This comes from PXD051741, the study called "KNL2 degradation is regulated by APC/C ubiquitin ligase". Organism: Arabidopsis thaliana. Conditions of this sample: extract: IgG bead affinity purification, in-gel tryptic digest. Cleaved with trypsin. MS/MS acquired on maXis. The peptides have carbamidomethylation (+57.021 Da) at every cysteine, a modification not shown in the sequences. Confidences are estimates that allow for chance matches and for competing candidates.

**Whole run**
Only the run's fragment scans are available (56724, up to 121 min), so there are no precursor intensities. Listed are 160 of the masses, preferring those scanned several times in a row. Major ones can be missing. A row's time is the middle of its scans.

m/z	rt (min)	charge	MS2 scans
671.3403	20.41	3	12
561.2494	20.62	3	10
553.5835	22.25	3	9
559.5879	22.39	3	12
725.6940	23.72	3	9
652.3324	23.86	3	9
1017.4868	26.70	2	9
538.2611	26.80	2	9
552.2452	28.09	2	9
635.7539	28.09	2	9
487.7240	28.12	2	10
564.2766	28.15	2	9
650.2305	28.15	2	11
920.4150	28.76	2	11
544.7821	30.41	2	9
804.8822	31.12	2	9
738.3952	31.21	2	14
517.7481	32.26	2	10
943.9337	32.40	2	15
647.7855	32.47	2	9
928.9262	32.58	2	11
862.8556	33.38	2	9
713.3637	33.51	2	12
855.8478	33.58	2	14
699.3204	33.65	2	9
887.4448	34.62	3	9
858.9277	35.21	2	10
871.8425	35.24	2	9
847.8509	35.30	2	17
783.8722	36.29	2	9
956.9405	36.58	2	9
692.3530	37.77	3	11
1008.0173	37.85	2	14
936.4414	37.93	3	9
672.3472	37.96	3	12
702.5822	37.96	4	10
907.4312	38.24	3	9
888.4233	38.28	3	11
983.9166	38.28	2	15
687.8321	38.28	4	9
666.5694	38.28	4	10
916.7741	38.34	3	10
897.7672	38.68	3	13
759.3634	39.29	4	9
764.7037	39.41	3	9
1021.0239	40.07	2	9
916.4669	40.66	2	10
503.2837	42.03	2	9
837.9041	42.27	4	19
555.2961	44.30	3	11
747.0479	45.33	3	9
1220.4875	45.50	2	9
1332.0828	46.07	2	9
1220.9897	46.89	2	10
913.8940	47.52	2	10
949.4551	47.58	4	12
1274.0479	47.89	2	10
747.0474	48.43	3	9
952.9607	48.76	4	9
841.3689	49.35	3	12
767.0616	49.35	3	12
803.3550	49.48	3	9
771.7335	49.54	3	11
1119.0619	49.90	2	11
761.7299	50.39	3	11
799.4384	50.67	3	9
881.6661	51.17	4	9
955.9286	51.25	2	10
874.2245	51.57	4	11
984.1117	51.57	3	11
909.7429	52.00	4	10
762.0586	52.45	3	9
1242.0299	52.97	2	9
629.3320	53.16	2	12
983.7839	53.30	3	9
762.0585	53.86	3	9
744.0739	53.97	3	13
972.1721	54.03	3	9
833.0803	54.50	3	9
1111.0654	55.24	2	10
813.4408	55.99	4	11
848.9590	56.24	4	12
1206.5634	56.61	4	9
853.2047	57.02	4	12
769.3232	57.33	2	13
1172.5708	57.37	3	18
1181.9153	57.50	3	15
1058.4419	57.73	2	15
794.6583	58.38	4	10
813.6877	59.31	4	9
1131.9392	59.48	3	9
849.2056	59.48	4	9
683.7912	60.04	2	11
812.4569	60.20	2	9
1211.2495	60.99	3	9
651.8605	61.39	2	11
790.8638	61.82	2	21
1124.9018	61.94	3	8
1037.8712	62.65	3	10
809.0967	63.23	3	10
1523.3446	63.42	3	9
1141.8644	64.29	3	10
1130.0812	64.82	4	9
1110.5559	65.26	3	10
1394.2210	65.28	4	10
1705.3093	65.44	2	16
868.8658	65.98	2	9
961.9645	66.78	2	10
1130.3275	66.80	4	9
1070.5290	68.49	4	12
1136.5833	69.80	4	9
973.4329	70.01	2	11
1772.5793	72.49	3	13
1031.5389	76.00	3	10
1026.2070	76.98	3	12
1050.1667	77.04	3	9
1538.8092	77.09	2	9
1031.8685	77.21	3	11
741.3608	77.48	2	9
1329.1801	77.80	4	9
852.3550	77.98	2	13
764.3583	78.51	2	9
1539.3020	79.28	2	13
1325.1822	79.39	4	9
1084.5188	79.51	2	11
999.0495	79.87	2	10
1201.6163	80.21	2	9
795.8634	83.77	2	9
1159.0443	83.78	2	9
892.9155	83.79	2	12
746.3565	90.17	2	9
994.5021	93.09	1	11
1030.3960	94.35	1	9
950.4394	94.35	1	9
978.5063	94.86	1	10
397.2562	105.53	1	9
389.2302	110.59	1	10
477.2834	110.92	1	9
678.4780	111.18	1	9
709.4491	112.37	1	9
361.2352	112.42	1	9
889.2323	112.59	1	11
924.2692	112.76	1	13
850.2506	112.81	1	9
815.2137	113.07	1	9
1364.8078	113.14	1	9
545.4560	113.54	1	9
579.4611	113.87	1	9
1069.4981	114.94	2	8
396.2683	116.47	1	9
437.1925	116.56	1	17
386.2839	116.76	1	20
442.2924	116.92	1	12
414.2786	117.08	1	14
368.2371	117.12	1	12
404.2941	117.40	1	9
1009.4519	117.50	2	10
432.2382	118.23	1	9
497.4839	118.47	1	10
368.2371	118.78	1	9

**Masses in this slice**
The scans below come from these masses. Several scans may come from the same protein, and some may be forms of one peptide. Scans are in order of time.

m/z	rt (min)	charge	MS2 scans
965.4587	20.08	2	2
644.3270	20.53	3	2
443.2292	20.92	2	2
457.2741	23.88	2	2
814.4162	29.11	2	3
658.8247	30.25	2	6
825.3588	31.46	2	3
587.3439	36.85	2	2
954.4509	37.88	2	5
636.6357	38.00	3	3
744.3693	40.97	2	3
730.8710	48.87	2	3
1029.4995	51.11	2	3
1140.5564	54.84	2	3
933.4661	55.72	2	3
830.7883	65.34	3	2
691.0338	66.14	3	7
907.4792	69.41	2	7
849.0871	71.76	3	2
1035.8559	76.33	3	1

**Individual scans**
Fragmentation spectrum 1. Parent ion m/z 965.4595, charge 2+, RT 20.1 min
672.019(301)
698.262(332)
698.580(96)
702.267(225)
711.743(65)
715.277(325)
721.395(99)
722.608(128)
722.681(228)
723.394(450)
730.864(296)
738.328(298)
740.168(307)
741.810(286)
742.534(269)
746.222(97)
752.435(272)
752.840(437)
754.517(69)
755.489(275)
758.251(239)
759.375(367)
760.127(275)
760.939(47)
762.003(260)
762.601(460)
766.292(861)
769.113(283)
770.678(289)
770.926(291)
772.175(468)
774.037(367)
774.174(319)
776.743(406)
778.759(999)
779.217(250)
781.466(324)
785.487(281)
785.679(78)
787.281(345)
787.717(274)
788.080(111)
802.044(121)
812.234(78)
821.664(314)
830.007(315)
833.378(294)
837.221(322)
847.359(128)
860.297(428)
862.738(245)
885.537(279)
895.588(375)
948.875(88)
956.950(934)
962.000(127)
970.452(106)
Leading candidate: unidentified

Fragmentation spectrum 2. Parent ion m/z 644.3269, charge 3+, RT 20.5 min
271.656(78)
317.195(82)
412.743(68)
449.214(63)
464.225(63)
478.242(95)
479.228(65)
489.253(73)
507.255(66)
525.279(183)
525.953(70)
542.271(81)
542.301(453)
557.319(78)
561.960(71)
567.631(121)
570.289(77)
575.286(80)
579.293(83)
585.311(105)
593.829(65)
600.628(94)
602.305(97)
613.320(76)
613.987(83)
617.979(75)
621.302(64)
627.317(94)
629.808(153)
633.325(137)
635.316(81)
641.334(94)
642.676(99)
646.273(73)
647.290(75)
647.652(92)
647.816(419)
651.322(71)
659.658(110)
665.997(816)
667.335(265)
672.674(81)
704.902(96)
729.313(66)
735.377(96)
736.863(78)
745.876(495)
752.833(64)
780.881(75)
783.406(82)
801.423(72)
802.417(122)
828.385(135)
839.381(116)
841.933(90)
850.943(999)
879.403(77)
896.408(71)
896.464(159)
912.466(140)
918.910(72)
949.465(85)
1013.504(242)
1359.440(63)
Leading candidate: TEPIGPSHVTNQQPQAAR
Confidence: 90%
Close rivals: none in contention
Source protein: GBF-interacting protein 1 (GIP1, Q8VZS6)
Interpreted peaks: 271.66 y5++, 317.20 y3, 507.26 y9++, 525.28 y5-NH3, 542.30 y5, 567.63 y16+++, 736.86 y14-H2O++, 745.88 y14++, 802.42 y15++, 841.93 y16-H2O++, 850.94 y16++, 912.47 y8, 1013.50 y9

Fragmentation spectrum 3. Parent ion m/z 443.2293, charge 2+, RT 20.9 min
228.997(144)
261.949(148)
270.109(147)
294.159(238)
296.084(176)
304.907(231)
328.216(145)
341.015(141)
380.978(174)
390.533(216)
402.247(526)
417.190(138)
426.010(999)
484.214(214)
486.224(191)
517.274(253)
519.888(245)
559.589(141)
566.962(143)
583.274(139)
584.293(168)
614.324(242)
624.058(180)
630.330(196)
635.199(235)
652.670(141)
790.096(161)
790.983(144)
Leading candidate: DRPDVAGR
Confidence: 98%
Close rivals: none in contention
Source protein: ATP-dependent zinc metalloprotease FTSH 5, chloroplastic (FTSH5, Q9FH02) (or a close relative)
Interpreted peaks: 402.25 y4, 484.21 b4, 517.27 y5, 583.27 b5, 614.32 y6

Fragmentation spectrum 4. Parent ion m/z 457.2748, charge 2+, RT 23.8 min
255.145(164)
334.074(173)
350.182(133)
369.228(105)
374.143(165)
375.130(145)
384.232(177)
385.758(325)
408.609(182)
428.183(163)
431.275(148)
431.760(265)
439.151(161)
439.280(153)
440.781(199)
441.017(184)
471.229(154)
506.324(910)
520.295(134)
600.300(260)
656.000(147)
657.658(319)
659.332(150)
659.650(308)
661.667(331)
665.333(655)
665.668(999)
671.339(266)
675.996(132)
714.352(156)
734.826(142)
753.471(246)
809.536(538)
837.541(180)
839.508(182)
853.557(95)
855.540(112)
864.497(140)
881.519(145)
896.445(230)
Leading candidate: VGRAARAGR
Confidence: 50%
Close rivals: none in contention
Source protein: Putative DEAD-box ATP-dependent RNA helicase 29 (RH29, O49289), if the peptide is right
Interpreted peaks: 384.23 b4

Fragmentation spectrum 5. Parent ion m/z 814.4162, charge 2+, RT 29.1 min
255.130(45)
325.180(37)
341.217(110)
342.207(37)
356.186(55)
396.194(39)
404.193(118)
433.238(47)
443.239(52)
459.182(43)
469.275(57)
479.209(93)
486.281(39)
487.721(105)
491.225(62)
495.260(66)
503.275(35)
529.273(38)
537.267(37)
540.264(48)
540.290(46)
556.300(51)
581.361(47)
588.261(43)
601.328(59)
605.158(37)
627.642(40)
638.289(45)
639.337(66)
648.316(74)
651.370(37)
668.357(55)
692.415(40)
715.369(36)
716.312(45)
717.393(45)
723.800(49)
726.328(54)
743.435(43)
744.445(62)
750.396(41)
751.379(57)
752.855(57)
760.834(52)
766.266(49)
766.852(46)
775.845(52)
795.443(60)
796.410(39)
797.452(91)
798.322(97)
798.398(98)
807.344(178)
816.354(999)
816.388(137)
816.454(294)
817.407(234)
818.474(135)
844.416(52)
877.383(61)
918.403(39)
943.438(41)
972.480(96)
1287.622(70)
Leading candidate: QVLSDLQENPSAAQK
Confidence: 90%
Close rivals: none in contention
Source protein: Hsp70-Hsp90 organizing protein 1 (HOP1, Q9LNB6)
Interpreted peaks: 341.22 b3, 601.33 y6, 639.34 b6-NH3, 715.37 y7, 750.40 y14++, 844.42 y8, 972.48 y9, 1287.62 y12

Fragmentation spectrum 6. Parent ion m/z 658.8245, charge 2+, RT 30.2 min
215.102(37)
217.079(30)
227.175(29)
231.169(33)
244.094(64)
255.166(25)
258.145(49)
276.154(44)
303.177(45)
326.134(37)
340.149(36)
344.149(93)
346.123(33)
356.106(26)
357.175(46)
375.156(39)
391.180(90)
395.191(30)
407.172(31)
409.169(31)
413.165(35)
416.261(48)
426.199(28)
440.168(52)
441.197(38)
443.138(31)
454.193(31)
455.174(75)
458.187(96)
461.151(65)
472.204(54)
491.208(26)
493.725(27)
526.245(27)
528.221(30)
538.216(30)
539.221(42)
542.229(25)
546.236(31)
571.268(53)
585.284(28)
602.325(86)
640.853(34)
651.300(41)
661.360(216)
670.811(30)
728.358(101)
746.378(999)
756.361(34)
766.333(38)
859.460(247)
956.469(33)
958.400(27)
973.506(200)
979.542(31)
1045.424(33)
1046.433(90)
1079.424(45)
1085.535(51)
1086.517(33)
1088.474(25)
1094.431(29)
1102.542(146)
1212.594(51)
Leading candidate: DVENLSGGELQR
Confidence: 99%
Close rivals: none in contention
Source protein: ABC transporter E family member 2 (ABCE2, Q8LPJ4)
Interpreted peaks: 215.10 b2, 244.09 EN internal, 258.15 LSG internal, 303.18 y2, 326.13 b3-H2O, 344.15 b3, 357.18 ENL internal, 416.26 y3, 458.19 b4, 571.27 b5, 602.33 y5, 746.38 y7, 859.46 y8, 956.47 y9-NH3, 973.51 y9, 1102.54 y10

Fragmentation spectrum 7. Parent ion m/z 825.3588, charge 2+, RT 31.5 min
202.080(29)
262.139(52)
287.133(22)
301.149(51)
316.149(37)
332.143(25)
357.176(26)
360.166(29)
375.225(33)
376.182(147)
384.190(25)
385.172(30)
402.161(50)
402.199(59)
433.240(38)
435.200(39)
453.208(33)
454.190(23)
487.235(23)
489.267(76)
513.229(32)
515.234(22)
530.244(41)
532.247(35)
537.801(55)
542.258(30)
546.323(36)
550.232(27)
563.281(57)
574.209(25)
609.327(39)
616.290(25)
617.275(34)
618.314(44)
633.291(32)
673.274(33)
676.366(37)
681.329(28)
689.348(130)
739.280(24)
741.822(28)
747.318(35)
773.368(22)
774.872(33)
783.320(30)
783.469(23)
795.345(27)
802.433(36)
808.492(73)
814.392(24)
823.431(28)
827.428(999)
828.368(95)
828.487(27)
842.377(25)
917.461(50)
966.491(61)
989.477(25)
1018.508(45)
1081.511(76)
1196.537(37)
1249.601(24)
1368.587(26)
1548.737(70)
Leading candidate: unknown

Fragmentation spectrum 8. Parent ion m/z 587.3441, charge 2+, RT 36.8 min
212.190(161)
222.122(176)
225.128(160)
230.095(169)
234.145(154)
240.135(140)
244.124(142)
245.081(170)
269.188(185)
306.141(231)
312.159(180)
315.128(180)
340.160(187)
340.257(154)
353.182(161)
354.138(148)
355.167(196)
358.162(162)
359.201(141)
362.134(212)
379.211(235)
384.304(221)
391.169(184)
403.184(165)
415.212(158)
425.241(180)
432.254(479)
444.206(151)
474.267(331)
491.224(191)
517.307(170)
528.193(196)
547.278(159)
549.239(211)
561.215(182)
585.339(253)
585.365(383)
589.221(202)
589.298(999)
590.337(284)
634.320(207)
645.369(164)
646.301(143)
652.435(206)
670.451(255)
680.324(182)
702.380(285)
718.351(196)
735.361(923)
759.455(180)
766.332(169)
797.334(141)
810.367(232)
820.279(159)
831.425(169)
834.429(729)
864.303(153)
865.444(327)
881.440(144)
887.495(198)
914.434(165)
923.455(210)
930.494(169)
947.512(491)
Leading candidate: IILVTSDVSAR
Confidence: 65%
Close rivals: LILVTSDVSAR (30%)
The I/L forms fit the peaks equally well.
Source protein: DEAD-box ATP-dependent RNA helicase 26 (RH26, Q9FNM7) (or a close relative)
Interpreted peaks for the first candidate: 340.26 b3, 403.18 VTSD internal, 432.25 y4, 474.27 y9++, 547.28 y5, 634.32 y6, 735.36 y7, 834.43 y8, 930.49 y9-NH3, 947.51 y9

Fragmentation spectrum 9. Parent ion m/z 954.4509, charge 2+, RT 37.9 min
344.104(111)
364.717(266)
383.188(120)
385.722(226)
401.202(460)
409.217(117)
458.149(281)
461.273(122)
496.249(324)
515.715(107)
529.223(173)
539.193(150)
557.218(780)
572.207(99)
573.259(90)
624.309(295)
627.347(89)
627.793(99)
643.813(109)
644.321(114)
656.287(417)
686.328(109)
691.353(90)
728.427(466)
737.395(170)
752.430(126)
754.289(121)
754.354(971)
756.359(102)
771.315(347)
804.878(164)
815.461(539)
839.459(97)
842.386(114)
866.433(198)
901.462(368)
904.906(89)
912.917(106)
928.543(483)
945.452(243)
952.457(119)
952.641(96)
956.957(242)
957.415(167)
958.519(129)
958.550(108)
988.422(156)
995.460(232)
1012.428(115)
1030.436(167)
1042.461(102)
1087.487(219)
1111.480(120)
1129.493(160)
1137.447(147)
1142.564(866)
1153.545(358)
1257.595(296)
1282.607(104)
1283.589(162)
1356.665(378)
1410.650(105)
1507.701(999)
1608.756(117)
Leading candidate: VAETPQESAEEIQSYAR
Confidence: 99%
Close rivals: none in contention
Source protein: ABC transporter E family member 2 (ABCE2, Q8LPJ4)
Interpreted peaks: 383.19 b4-H2O, 401.20 b4, 409.22 y3, 496.25 y4, 624.31 y5, 737.40 y6, 754.35 y13++, 804.88 y14++, 842.39 b8, 866.43 y7, 904.91 y16++, 945.45 parent-H2O++, 995.46 y8, 1042.46 b10, 1153.55 y10, 1282.61 y11, 1410.65 y12, 1507.70 y13, 1608.76 y14

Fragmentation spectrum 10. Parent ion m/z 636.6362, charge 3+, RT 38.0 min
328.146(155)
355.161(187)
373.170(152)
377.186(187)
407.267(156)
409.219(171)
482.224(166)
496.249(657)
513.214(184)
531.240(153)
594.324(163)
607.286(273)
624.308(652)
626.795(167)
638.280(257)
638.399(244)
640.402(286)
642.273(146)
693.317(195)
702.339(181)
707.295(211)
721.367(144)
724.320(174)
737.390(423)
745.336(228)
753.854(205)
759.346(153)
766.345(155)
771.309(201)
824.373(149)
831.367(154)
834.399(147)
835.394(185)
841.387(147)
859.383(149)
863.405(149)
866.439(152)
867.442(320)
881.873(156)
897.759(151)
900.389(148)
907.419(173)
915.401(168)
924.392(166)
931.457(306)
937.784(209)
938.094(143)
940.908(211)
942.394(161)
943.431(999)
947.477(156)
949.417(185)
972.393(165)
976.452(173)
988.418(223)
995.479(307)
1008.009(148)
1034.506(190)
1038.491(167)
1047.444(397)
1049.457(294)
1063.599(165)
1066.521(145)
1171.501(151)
The same neutral mass as scan 9, at another charge and at about the same time. Shared peaks include scan 9's y3, y4, y5, y6, y7 and y8.
Leading candidate: VAETPQESAEEIQSYAR
Confidence: 90%
Close rivals: none in contention
Source protein: ABC transporter E family member 2 (ABCE2, Q8LPJ4)
Interpreted peaks: 355.16 PQE internal, 409.22 y3, 496.25 y4, 607.29 y5-NH3, 624.31 y5, 642.27 PQESAE internal, 737.39 y6, 745.34 y13-H2O++, 824.37 b8-H2O, 866.44 y7, 995.48 y8, 1066.52 y9, 1171.50 b11

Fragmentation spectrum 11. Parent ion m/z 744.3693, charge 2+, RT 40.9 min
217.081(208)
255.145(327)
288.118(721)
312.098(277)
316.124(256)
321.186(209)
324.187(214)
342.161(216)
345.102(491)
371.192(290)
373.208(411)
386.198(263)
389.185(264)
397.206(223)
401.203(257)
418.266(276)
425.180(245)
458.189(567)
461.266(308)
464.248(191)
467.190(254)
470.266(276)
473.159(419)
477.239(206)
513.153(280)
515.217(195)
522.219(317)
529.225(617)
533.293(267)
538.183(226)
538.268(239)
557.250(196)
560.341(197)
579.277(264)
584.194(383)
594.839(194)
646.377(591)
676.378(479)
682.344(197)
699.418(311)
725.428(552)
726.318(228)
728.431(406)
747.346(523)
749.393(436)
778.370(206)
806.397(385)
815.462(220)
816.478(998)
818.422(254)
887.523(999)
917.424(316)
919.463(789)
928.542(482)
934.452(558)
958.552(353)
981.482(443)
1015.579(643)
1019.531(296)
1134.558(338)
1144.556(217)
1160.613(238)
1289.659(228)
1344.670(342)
Leading candidate: AGDNDGAAAVLDSAIK
Confidence: 90%
Close rivals: none in contention
Source protein: Signal recognition particle subunit SRP72 (At1g67680, Q9FXD4)
Interpreted peaks: 345.10 DND internal, 418.27 y4, 473.16 b5, 513.15 b6-NH3, 533.29 y5, 584.19 b7-NH3, 646.38 y6, 816.48 y8, 887.52 y9, 958.55 y10, 1015.58 y11

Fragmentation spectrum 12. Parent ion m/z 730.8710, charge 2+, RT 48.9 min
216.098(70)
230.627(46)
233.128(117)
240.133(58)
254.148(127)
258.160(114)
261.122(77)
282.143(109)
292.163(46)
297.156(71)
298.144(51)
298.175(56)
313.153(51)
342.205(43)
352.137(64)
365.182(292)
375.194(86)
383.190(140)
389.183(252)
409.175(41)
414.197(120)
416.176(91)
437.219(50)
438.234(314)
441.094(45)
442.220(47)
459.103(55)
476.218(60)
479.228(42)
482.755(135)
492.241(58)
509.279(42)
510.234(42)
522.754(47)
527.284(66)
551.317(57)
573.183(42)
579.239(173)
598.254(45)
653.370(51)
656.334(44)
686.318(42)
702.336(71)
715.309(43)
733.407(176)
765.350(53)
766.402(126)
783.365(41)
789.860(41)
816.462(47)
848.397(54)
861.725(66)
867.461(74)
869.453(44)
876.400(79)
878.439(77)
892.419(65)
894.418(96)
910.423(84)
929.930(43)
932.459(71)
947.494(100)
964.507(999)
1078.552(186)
Leading candidate: [Gln->pyro-Glu]-QAVTNPTNTIFGSK
Confidence: 99%
Close rivals: none in contention
Source protein: Heat shock 70 kDa protein 9, mitochondrial (HSP70-9, Q8GUM2)
Interpreted peaks: 216.10 TN internal, 254.15 a3, 282.14 b3, 365.18 b4-H2O, 375.19 y7-NH3++, 383.19 b4, 414.20 TNPT internal, 438.23 y4, 479.23 b5-H2O, 482.76 y9++, 527.28 PTNTI internal, 551.32 y5, 766.40 y7, 867.46 y8, 892.42 b9-H2O, 910.42 b9, 947.49 y9-NH3, 964.51 y9, 1078.55 y10

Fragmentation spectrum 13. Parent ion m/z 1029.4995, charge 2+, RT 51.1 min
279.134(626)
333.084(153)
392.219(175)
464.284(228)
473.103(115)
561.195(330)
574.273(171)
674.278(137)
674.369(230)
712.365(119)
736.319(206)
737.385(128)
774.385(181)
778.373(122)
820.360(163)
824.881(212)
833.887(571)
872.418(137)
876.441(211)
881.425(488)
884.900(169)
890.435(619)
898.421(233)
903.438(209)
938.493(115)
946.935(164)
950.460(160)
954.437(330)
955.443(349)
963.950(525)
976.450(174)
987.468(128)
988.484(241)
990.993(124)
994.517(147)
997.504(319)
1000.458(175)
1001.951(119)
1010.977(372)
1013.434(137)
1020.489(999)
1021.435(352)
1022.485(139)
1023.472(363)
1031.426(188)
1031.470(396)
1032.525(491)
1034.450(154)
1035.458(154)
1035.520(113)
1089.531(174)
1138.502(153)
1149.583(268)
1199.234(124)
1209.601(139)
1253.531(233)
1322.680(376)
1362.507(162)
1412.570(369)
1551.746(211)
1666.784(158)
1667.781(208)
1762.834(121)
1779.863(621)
Leading candidate: none found

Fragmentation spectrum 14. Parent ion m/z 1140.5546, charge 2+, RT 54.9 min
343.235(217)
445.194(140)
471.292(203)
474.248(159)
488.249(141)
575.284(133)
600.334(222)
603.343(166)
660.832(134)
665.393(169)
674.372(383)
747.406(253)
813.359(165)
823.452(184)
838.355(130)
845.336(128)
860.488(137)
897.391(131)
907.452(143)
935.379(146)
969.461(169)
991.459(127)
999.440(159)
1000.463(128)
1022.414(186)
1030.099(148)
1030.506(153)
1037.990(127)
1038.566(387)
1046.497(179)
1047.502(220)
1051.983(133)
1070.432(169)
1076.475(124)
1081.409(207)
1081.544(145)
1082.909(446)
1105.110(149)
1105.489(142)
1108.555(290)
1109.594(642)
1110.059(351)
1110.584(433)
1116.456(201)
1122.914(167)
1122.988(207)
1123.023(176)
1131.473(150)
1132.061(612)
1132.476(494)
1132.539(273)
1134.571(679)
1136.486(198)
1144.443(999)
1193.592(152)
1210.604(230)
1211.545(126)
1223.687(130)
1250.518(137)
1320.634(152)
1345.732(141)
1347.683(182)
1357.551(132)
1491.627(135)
Leading candidate: SVEEASNAM[Oxidation]SLDGIIFEGAPVK
Confidence: 90%
Close rivals: none in contention
Source protein: Splicing factor U2af large subunit A (U2AF65A, O23212)
Interpreted peaks: 343.24 y3, 445.19 b4, 471.29 y5, 600.33 y6, 747.41 y7, 860.49 y8, 935.38 b9, 1022.41 b10, 1047.50 y20++, 1108.56 parent-CH4SO++, 1132.06 parent-NH3++, 1250.52 b12, 1345.73 y13

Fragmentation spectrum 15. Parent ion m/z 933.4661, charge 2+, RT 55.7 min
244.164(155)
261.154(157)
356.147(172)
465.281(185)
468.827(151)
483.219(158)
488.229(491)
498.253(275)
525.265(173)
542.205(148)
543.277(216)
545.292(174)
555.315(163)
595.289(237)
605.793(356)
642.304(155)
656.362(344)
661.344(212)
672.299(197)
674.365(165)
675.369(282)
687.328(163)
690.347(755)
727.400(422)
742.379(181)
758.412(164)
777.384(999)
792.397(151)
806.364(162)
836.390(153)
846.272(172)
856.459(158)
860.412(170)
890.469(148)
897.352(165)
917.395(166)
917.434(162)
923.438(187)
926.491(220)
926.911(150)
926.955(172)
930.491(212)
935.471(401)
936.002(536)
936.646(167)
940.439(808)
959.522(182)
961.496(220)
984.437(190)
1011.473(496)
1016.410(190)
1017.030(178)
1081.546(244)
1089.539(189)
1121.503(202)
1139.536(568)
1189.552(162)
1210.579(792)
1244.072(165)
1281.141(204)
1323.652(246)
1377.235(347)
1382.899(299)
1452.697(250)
Leading candidate: AASALELAQAYSPFSDPK
Confidence: 99%
Close rivals: none in contention
Source protein: T23J18.15 (Q9LPY6)
Interpreted peaks: 244.16 y2, 525.27 b6-H2O, 543.28 b6, 605.79 y11++, 656.36 b7, 690.35 y6, 727.40 b8, 777.38 y7, 926.49 b10, 940.44 y8, 1011.47 y9, 1089.54 b11, 1139.54 y10, 1210.58 y11, 1323.65 y12, 1452.70 y13

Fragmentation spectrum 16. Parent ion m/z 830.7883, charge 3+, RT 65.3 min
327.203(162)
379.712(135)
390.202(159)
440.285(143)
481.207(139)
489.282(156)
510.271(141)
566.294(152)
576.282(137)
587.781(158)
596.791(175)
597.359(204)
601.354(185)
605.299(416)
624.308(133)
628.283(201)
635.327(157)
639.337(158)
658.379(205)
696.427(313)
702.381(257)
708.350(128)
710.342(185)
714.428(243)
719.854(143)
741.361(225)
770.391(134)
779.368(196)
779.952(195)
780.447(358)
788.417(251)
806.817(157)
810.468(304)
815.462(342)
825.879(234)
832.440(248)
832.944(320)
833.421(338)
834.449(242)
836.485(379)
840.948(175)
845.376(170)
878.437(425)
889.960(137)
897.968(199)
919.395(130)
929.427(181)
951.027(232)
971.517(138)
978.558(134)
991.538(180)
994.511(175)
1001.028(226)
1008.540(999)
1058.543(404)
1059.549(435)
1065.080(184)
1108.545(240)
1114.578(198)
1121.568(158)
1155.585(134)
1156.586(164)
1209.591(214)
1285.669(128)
Leading candidate: IAADLLVNPAQVNIGNVDELVANK
Confidence: 90%
Close rivals: none in contention
Source protein: DEAD-box ATP-dependent RNA helicase 14 (RH14, Q8H136) (or a close relative)
Interpreted peaks: 597.36 b6, 696.43 b7, 788.42 y7, 810.47 b8, 832.44 y16-NH3++, 832.94 y16-NH3++ isotope, 840.95 y16++, 897.97 y17++, 978.56 b10, 1058.54 y10, 1059.55 y10 isotope, 1285.67 y12

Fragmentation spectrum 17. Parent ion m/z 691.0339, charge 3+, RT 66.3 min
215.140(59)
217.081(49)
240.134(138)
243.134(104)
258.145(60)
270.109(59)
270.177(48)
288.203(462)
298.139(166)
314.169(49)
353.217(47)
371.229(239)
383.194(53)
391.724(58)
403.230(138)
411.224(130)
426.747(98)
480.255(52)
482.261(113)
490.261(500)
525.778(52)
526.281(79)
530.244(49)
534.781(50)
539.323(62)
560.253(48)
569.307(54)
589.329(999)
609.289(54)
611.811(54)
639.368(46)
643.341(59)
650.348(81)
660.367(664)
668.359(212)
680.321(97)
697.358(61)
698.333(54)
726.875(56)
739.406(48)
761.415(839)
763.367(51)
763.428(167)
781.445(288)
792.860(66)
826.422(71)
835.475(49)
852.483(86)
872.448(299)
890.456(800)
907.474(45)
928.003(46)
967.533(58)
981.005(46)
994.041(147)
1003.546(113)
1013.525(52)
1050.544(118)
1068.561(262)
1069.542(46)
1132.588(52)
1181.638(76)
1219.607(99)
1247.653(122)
Leading candidate: EKIPAEIASEIETAVSDLR
Confidence: 99%
Close rivals: none in contention
Source protein: Heat shock 70 kDa protein 9, mitochondrial (HSP70-9, Q8GUM2)
Interpreted peaks: 215.14 EI-CO internal, 217.08 SE internal, 240.13 b2-H2O, 243.13 EI internal, 258.15 b2, 288.20 y2, 298.14 PAE internal, 314.17 AEI internal, 353.22 b3-H2O, 371.23 b3, 403.23 y3, 411.22 IPAE internal, 426.75 b8++, 482.26 PAEIA internal, 490.26 y4, 525.78 b10-H2O++, 534.78 b10++, 539.32 b5, 589.33 y5, 643.34 y6-NH3, 650.35 b6-H2O, 660.37 y6, 668.36 b6, 697.36 b13-H2O++, 761.42 y7, 763.43 b7-H2O, 781.45 b7, 826.42 b16-NH3++, 852.48 b8, 872.45 y8-H2O, 890.46 y8, 907.47 y17++, 1003.55 y9, 1050.54 b10-H2O, 1068.56 b10, 1132.59 y10, 1181.64 b11, 1219.61 y11

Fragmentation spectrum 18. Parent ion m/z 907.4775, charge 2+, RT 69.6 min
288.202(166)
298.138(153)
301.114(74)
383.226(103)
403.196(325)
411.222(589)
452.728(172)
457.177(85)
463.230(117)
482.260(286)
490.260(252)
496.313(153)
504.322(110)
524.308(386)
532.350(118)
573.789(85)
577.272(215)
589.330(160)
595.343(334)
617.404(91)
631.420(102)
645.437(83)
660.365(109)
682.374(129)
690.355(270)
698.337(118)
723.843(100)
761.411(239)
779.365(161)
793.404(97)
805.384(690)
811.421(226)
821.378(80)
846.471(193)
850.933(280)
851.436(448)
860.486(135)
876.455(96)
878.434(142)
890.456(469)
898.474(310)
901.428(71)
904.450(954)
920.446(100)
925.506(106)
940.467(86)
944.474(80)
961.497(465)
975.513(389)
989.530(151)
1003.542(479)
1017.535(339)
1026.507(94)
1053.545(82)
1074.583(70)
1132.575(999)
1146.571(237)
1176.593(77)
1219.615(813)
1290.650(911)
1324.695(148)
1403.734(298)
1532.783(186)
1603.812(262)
Compared with scan 17, this peptide measures about 257.14 Da lighter. Shared peaks include that scan's y4, y5, y6, y7, y8, y9, y10 and y11. Shifted by that mass: that scan's b6 to 411.22 (b4 here), b7 to 524.31 (b5 here), b8 to 595.34 (b6 here), b10 to 811.42 (b8 here).
Leading candidate: IPAEIASEIETAVSDLR
Confidence: 99%
Close rivals: none in contention
Source protein: Heat shock 70 kDa protein 9, mitochondrial (HSP70-9, Q8GUM2)
Interpreted peaks: 288.20 y2, 298.14 PAE internal, 383.23 a4, 411.22 b4, 482.26 PAEIA internal, 490.26 y4, 496.31 a5, 524.31 b5, 589.33 y5, 595.34 b6, 660.37 y6, 682.37 b7, 761.41 y7, 793.40 b8-H2O, 811.42 b8, 850.93 y16++, 851.44 y16++ isotope, 890.46 y8, 898.47 parent-H2O++, 1003.54 y9, 1053.55 b10, 1132.58 y10, 1219.62 y11, 1290.65 y12, 1324.70 b13, 1403.73 y13, 1532.78 y14, 1603.81 y15

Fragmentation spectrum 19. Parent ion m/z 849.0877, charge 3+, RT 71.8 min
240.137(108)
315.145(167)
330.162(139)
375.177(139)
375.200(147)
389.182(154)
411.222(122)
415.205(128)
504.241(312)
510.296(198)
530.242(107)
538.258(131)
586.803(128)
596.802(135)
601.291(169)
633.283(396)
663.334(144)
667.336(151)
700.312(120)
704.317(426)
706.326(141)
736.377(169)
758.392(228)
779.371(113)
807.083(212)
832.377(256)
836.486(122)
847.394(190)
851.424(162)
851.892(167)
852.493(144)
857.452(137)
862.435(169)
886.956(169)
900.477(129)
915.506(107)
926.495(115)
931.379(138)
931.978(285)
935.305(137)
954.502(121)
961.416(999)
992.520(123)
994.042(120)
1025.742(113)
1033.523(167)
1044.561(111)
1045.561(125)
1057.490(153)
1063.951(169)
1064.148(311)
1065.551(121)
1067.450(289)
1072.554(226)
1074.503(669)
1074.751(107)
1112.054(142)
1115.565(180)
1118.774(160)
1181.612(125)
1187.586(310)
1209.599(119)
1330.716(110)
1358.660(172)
Leading candidate: VLESVTEVSDIDAIIEQAEEAER
Confidence: 90%
Close rivals: none in contention
Source protein: GTPase LSG1-1 (LSG1-1, Q9SHS8) (or a close relative)
Interpreted peaks: 330.16 LES internal, 375.20 y3, 411.22 b4-H2O, 504.24 y4, 510.30 b5-H2O, 633.28 y5, 704.32 y6, 758.39 b7, 832.38 y7, 857.45 b8, 961.42 y8, 1057.49 y9-NH3, 1074.50 y9, 1187.59 y10, 1358.66 b13

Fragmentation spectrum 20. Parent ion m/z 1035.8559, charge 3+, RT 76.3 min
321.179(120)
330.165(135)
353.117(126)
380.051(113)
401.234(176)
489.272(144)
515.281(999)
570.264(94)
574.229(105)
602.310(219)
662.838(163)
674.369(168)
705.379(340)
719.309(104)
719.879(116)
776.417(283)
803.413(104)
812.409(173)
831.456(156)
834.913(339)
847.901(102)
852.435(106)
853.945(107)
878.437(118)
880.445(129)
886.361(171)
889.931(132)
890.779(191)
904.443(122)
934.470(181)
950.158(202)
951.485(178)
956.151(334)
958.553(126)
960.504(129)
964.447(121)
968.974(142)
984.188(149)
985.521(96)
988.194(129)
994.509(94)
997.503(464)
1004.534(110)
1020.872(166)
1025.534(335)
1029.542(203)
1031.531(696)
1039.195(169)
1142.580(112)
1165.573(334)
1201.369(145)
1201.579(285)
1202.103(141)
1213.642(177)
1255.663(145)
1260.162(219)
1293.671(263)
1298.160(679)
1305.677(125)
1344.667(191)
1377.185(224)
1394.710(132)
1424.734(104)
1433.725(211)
Leading candidate: none found

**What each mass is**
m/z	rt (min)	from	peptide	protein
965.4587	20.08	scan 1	no label	-
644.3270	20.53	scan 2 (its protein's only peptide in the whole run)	TEPIGPSHVTNQQPQAAR	GIP1 (rests on one peptide)
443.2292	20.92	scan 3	DRPDVAGR	FTSH5 (or a close relative)
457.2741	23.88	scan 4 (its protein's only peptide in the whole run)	VGRAARAGR (uncertain)	RH29, if the peptide is right (rests on one peptide)
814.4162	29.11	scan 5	QVLSDLQENPSAAQK	HOP1
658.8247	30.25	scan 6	DVENLSGGELQR	ABCE2
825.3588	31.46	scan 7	no label	-
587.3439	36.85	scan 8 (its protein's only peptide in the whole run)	IILVTSDVSAR (I or L uncertain)	RH26 (or a close relative) (rests on one peptide)
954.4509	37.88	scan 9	VAETPQESAEEIQSYAR	ABCE2
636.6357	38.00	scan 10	VAETPQESAEEIQSYAR	ABCE2
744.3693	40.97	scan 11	AGDNDGAAAVLDSAIK	Signal recognition particle subunit SRP72 (Q9FXD4)
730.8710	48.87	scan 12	[Gln->pyro-Glu]-QAVTNPTNTIFGSK	HSP70-9
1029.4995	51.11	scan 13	no label	-
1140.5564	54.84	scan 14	SVEEASNAM[Oxidation]SLDGIIFEGAPVK	U2AF65A
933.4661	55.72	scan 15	AASALELAQAYSPFSDPK	T23J18.15 (Q9LPY6)
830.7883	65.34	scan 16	IAADLLVNPAQVNIGNVDELVANK	RH14 (or a close relative)
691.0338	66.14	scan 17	EKIPAEIASEIETAVSDLR	HSP70-9
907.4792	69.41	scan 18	IPAEIASEIETAVSDLR	HSP70-9
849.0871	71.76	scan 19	VLESVTEVSDIDAIIEQAEEAER	LSG1-1 (or a close relative)
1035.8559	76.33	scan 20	no label	-

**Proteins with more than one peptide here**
- Scans 6, 9 and 10: 2 peptides of ABC transporter E family member 2 (ABCE2, Q8LPJ4). These scans cover residues 213-224 and 333-349 of its 605 residues.
- Scans 12, 17 and 18: 3 peptides of Heat shock 70 kDa protein 9, mitochondrial (HSP70-9, Q8GUM2). These scans cover residues 107-120 and 599-617 of its 682 residues.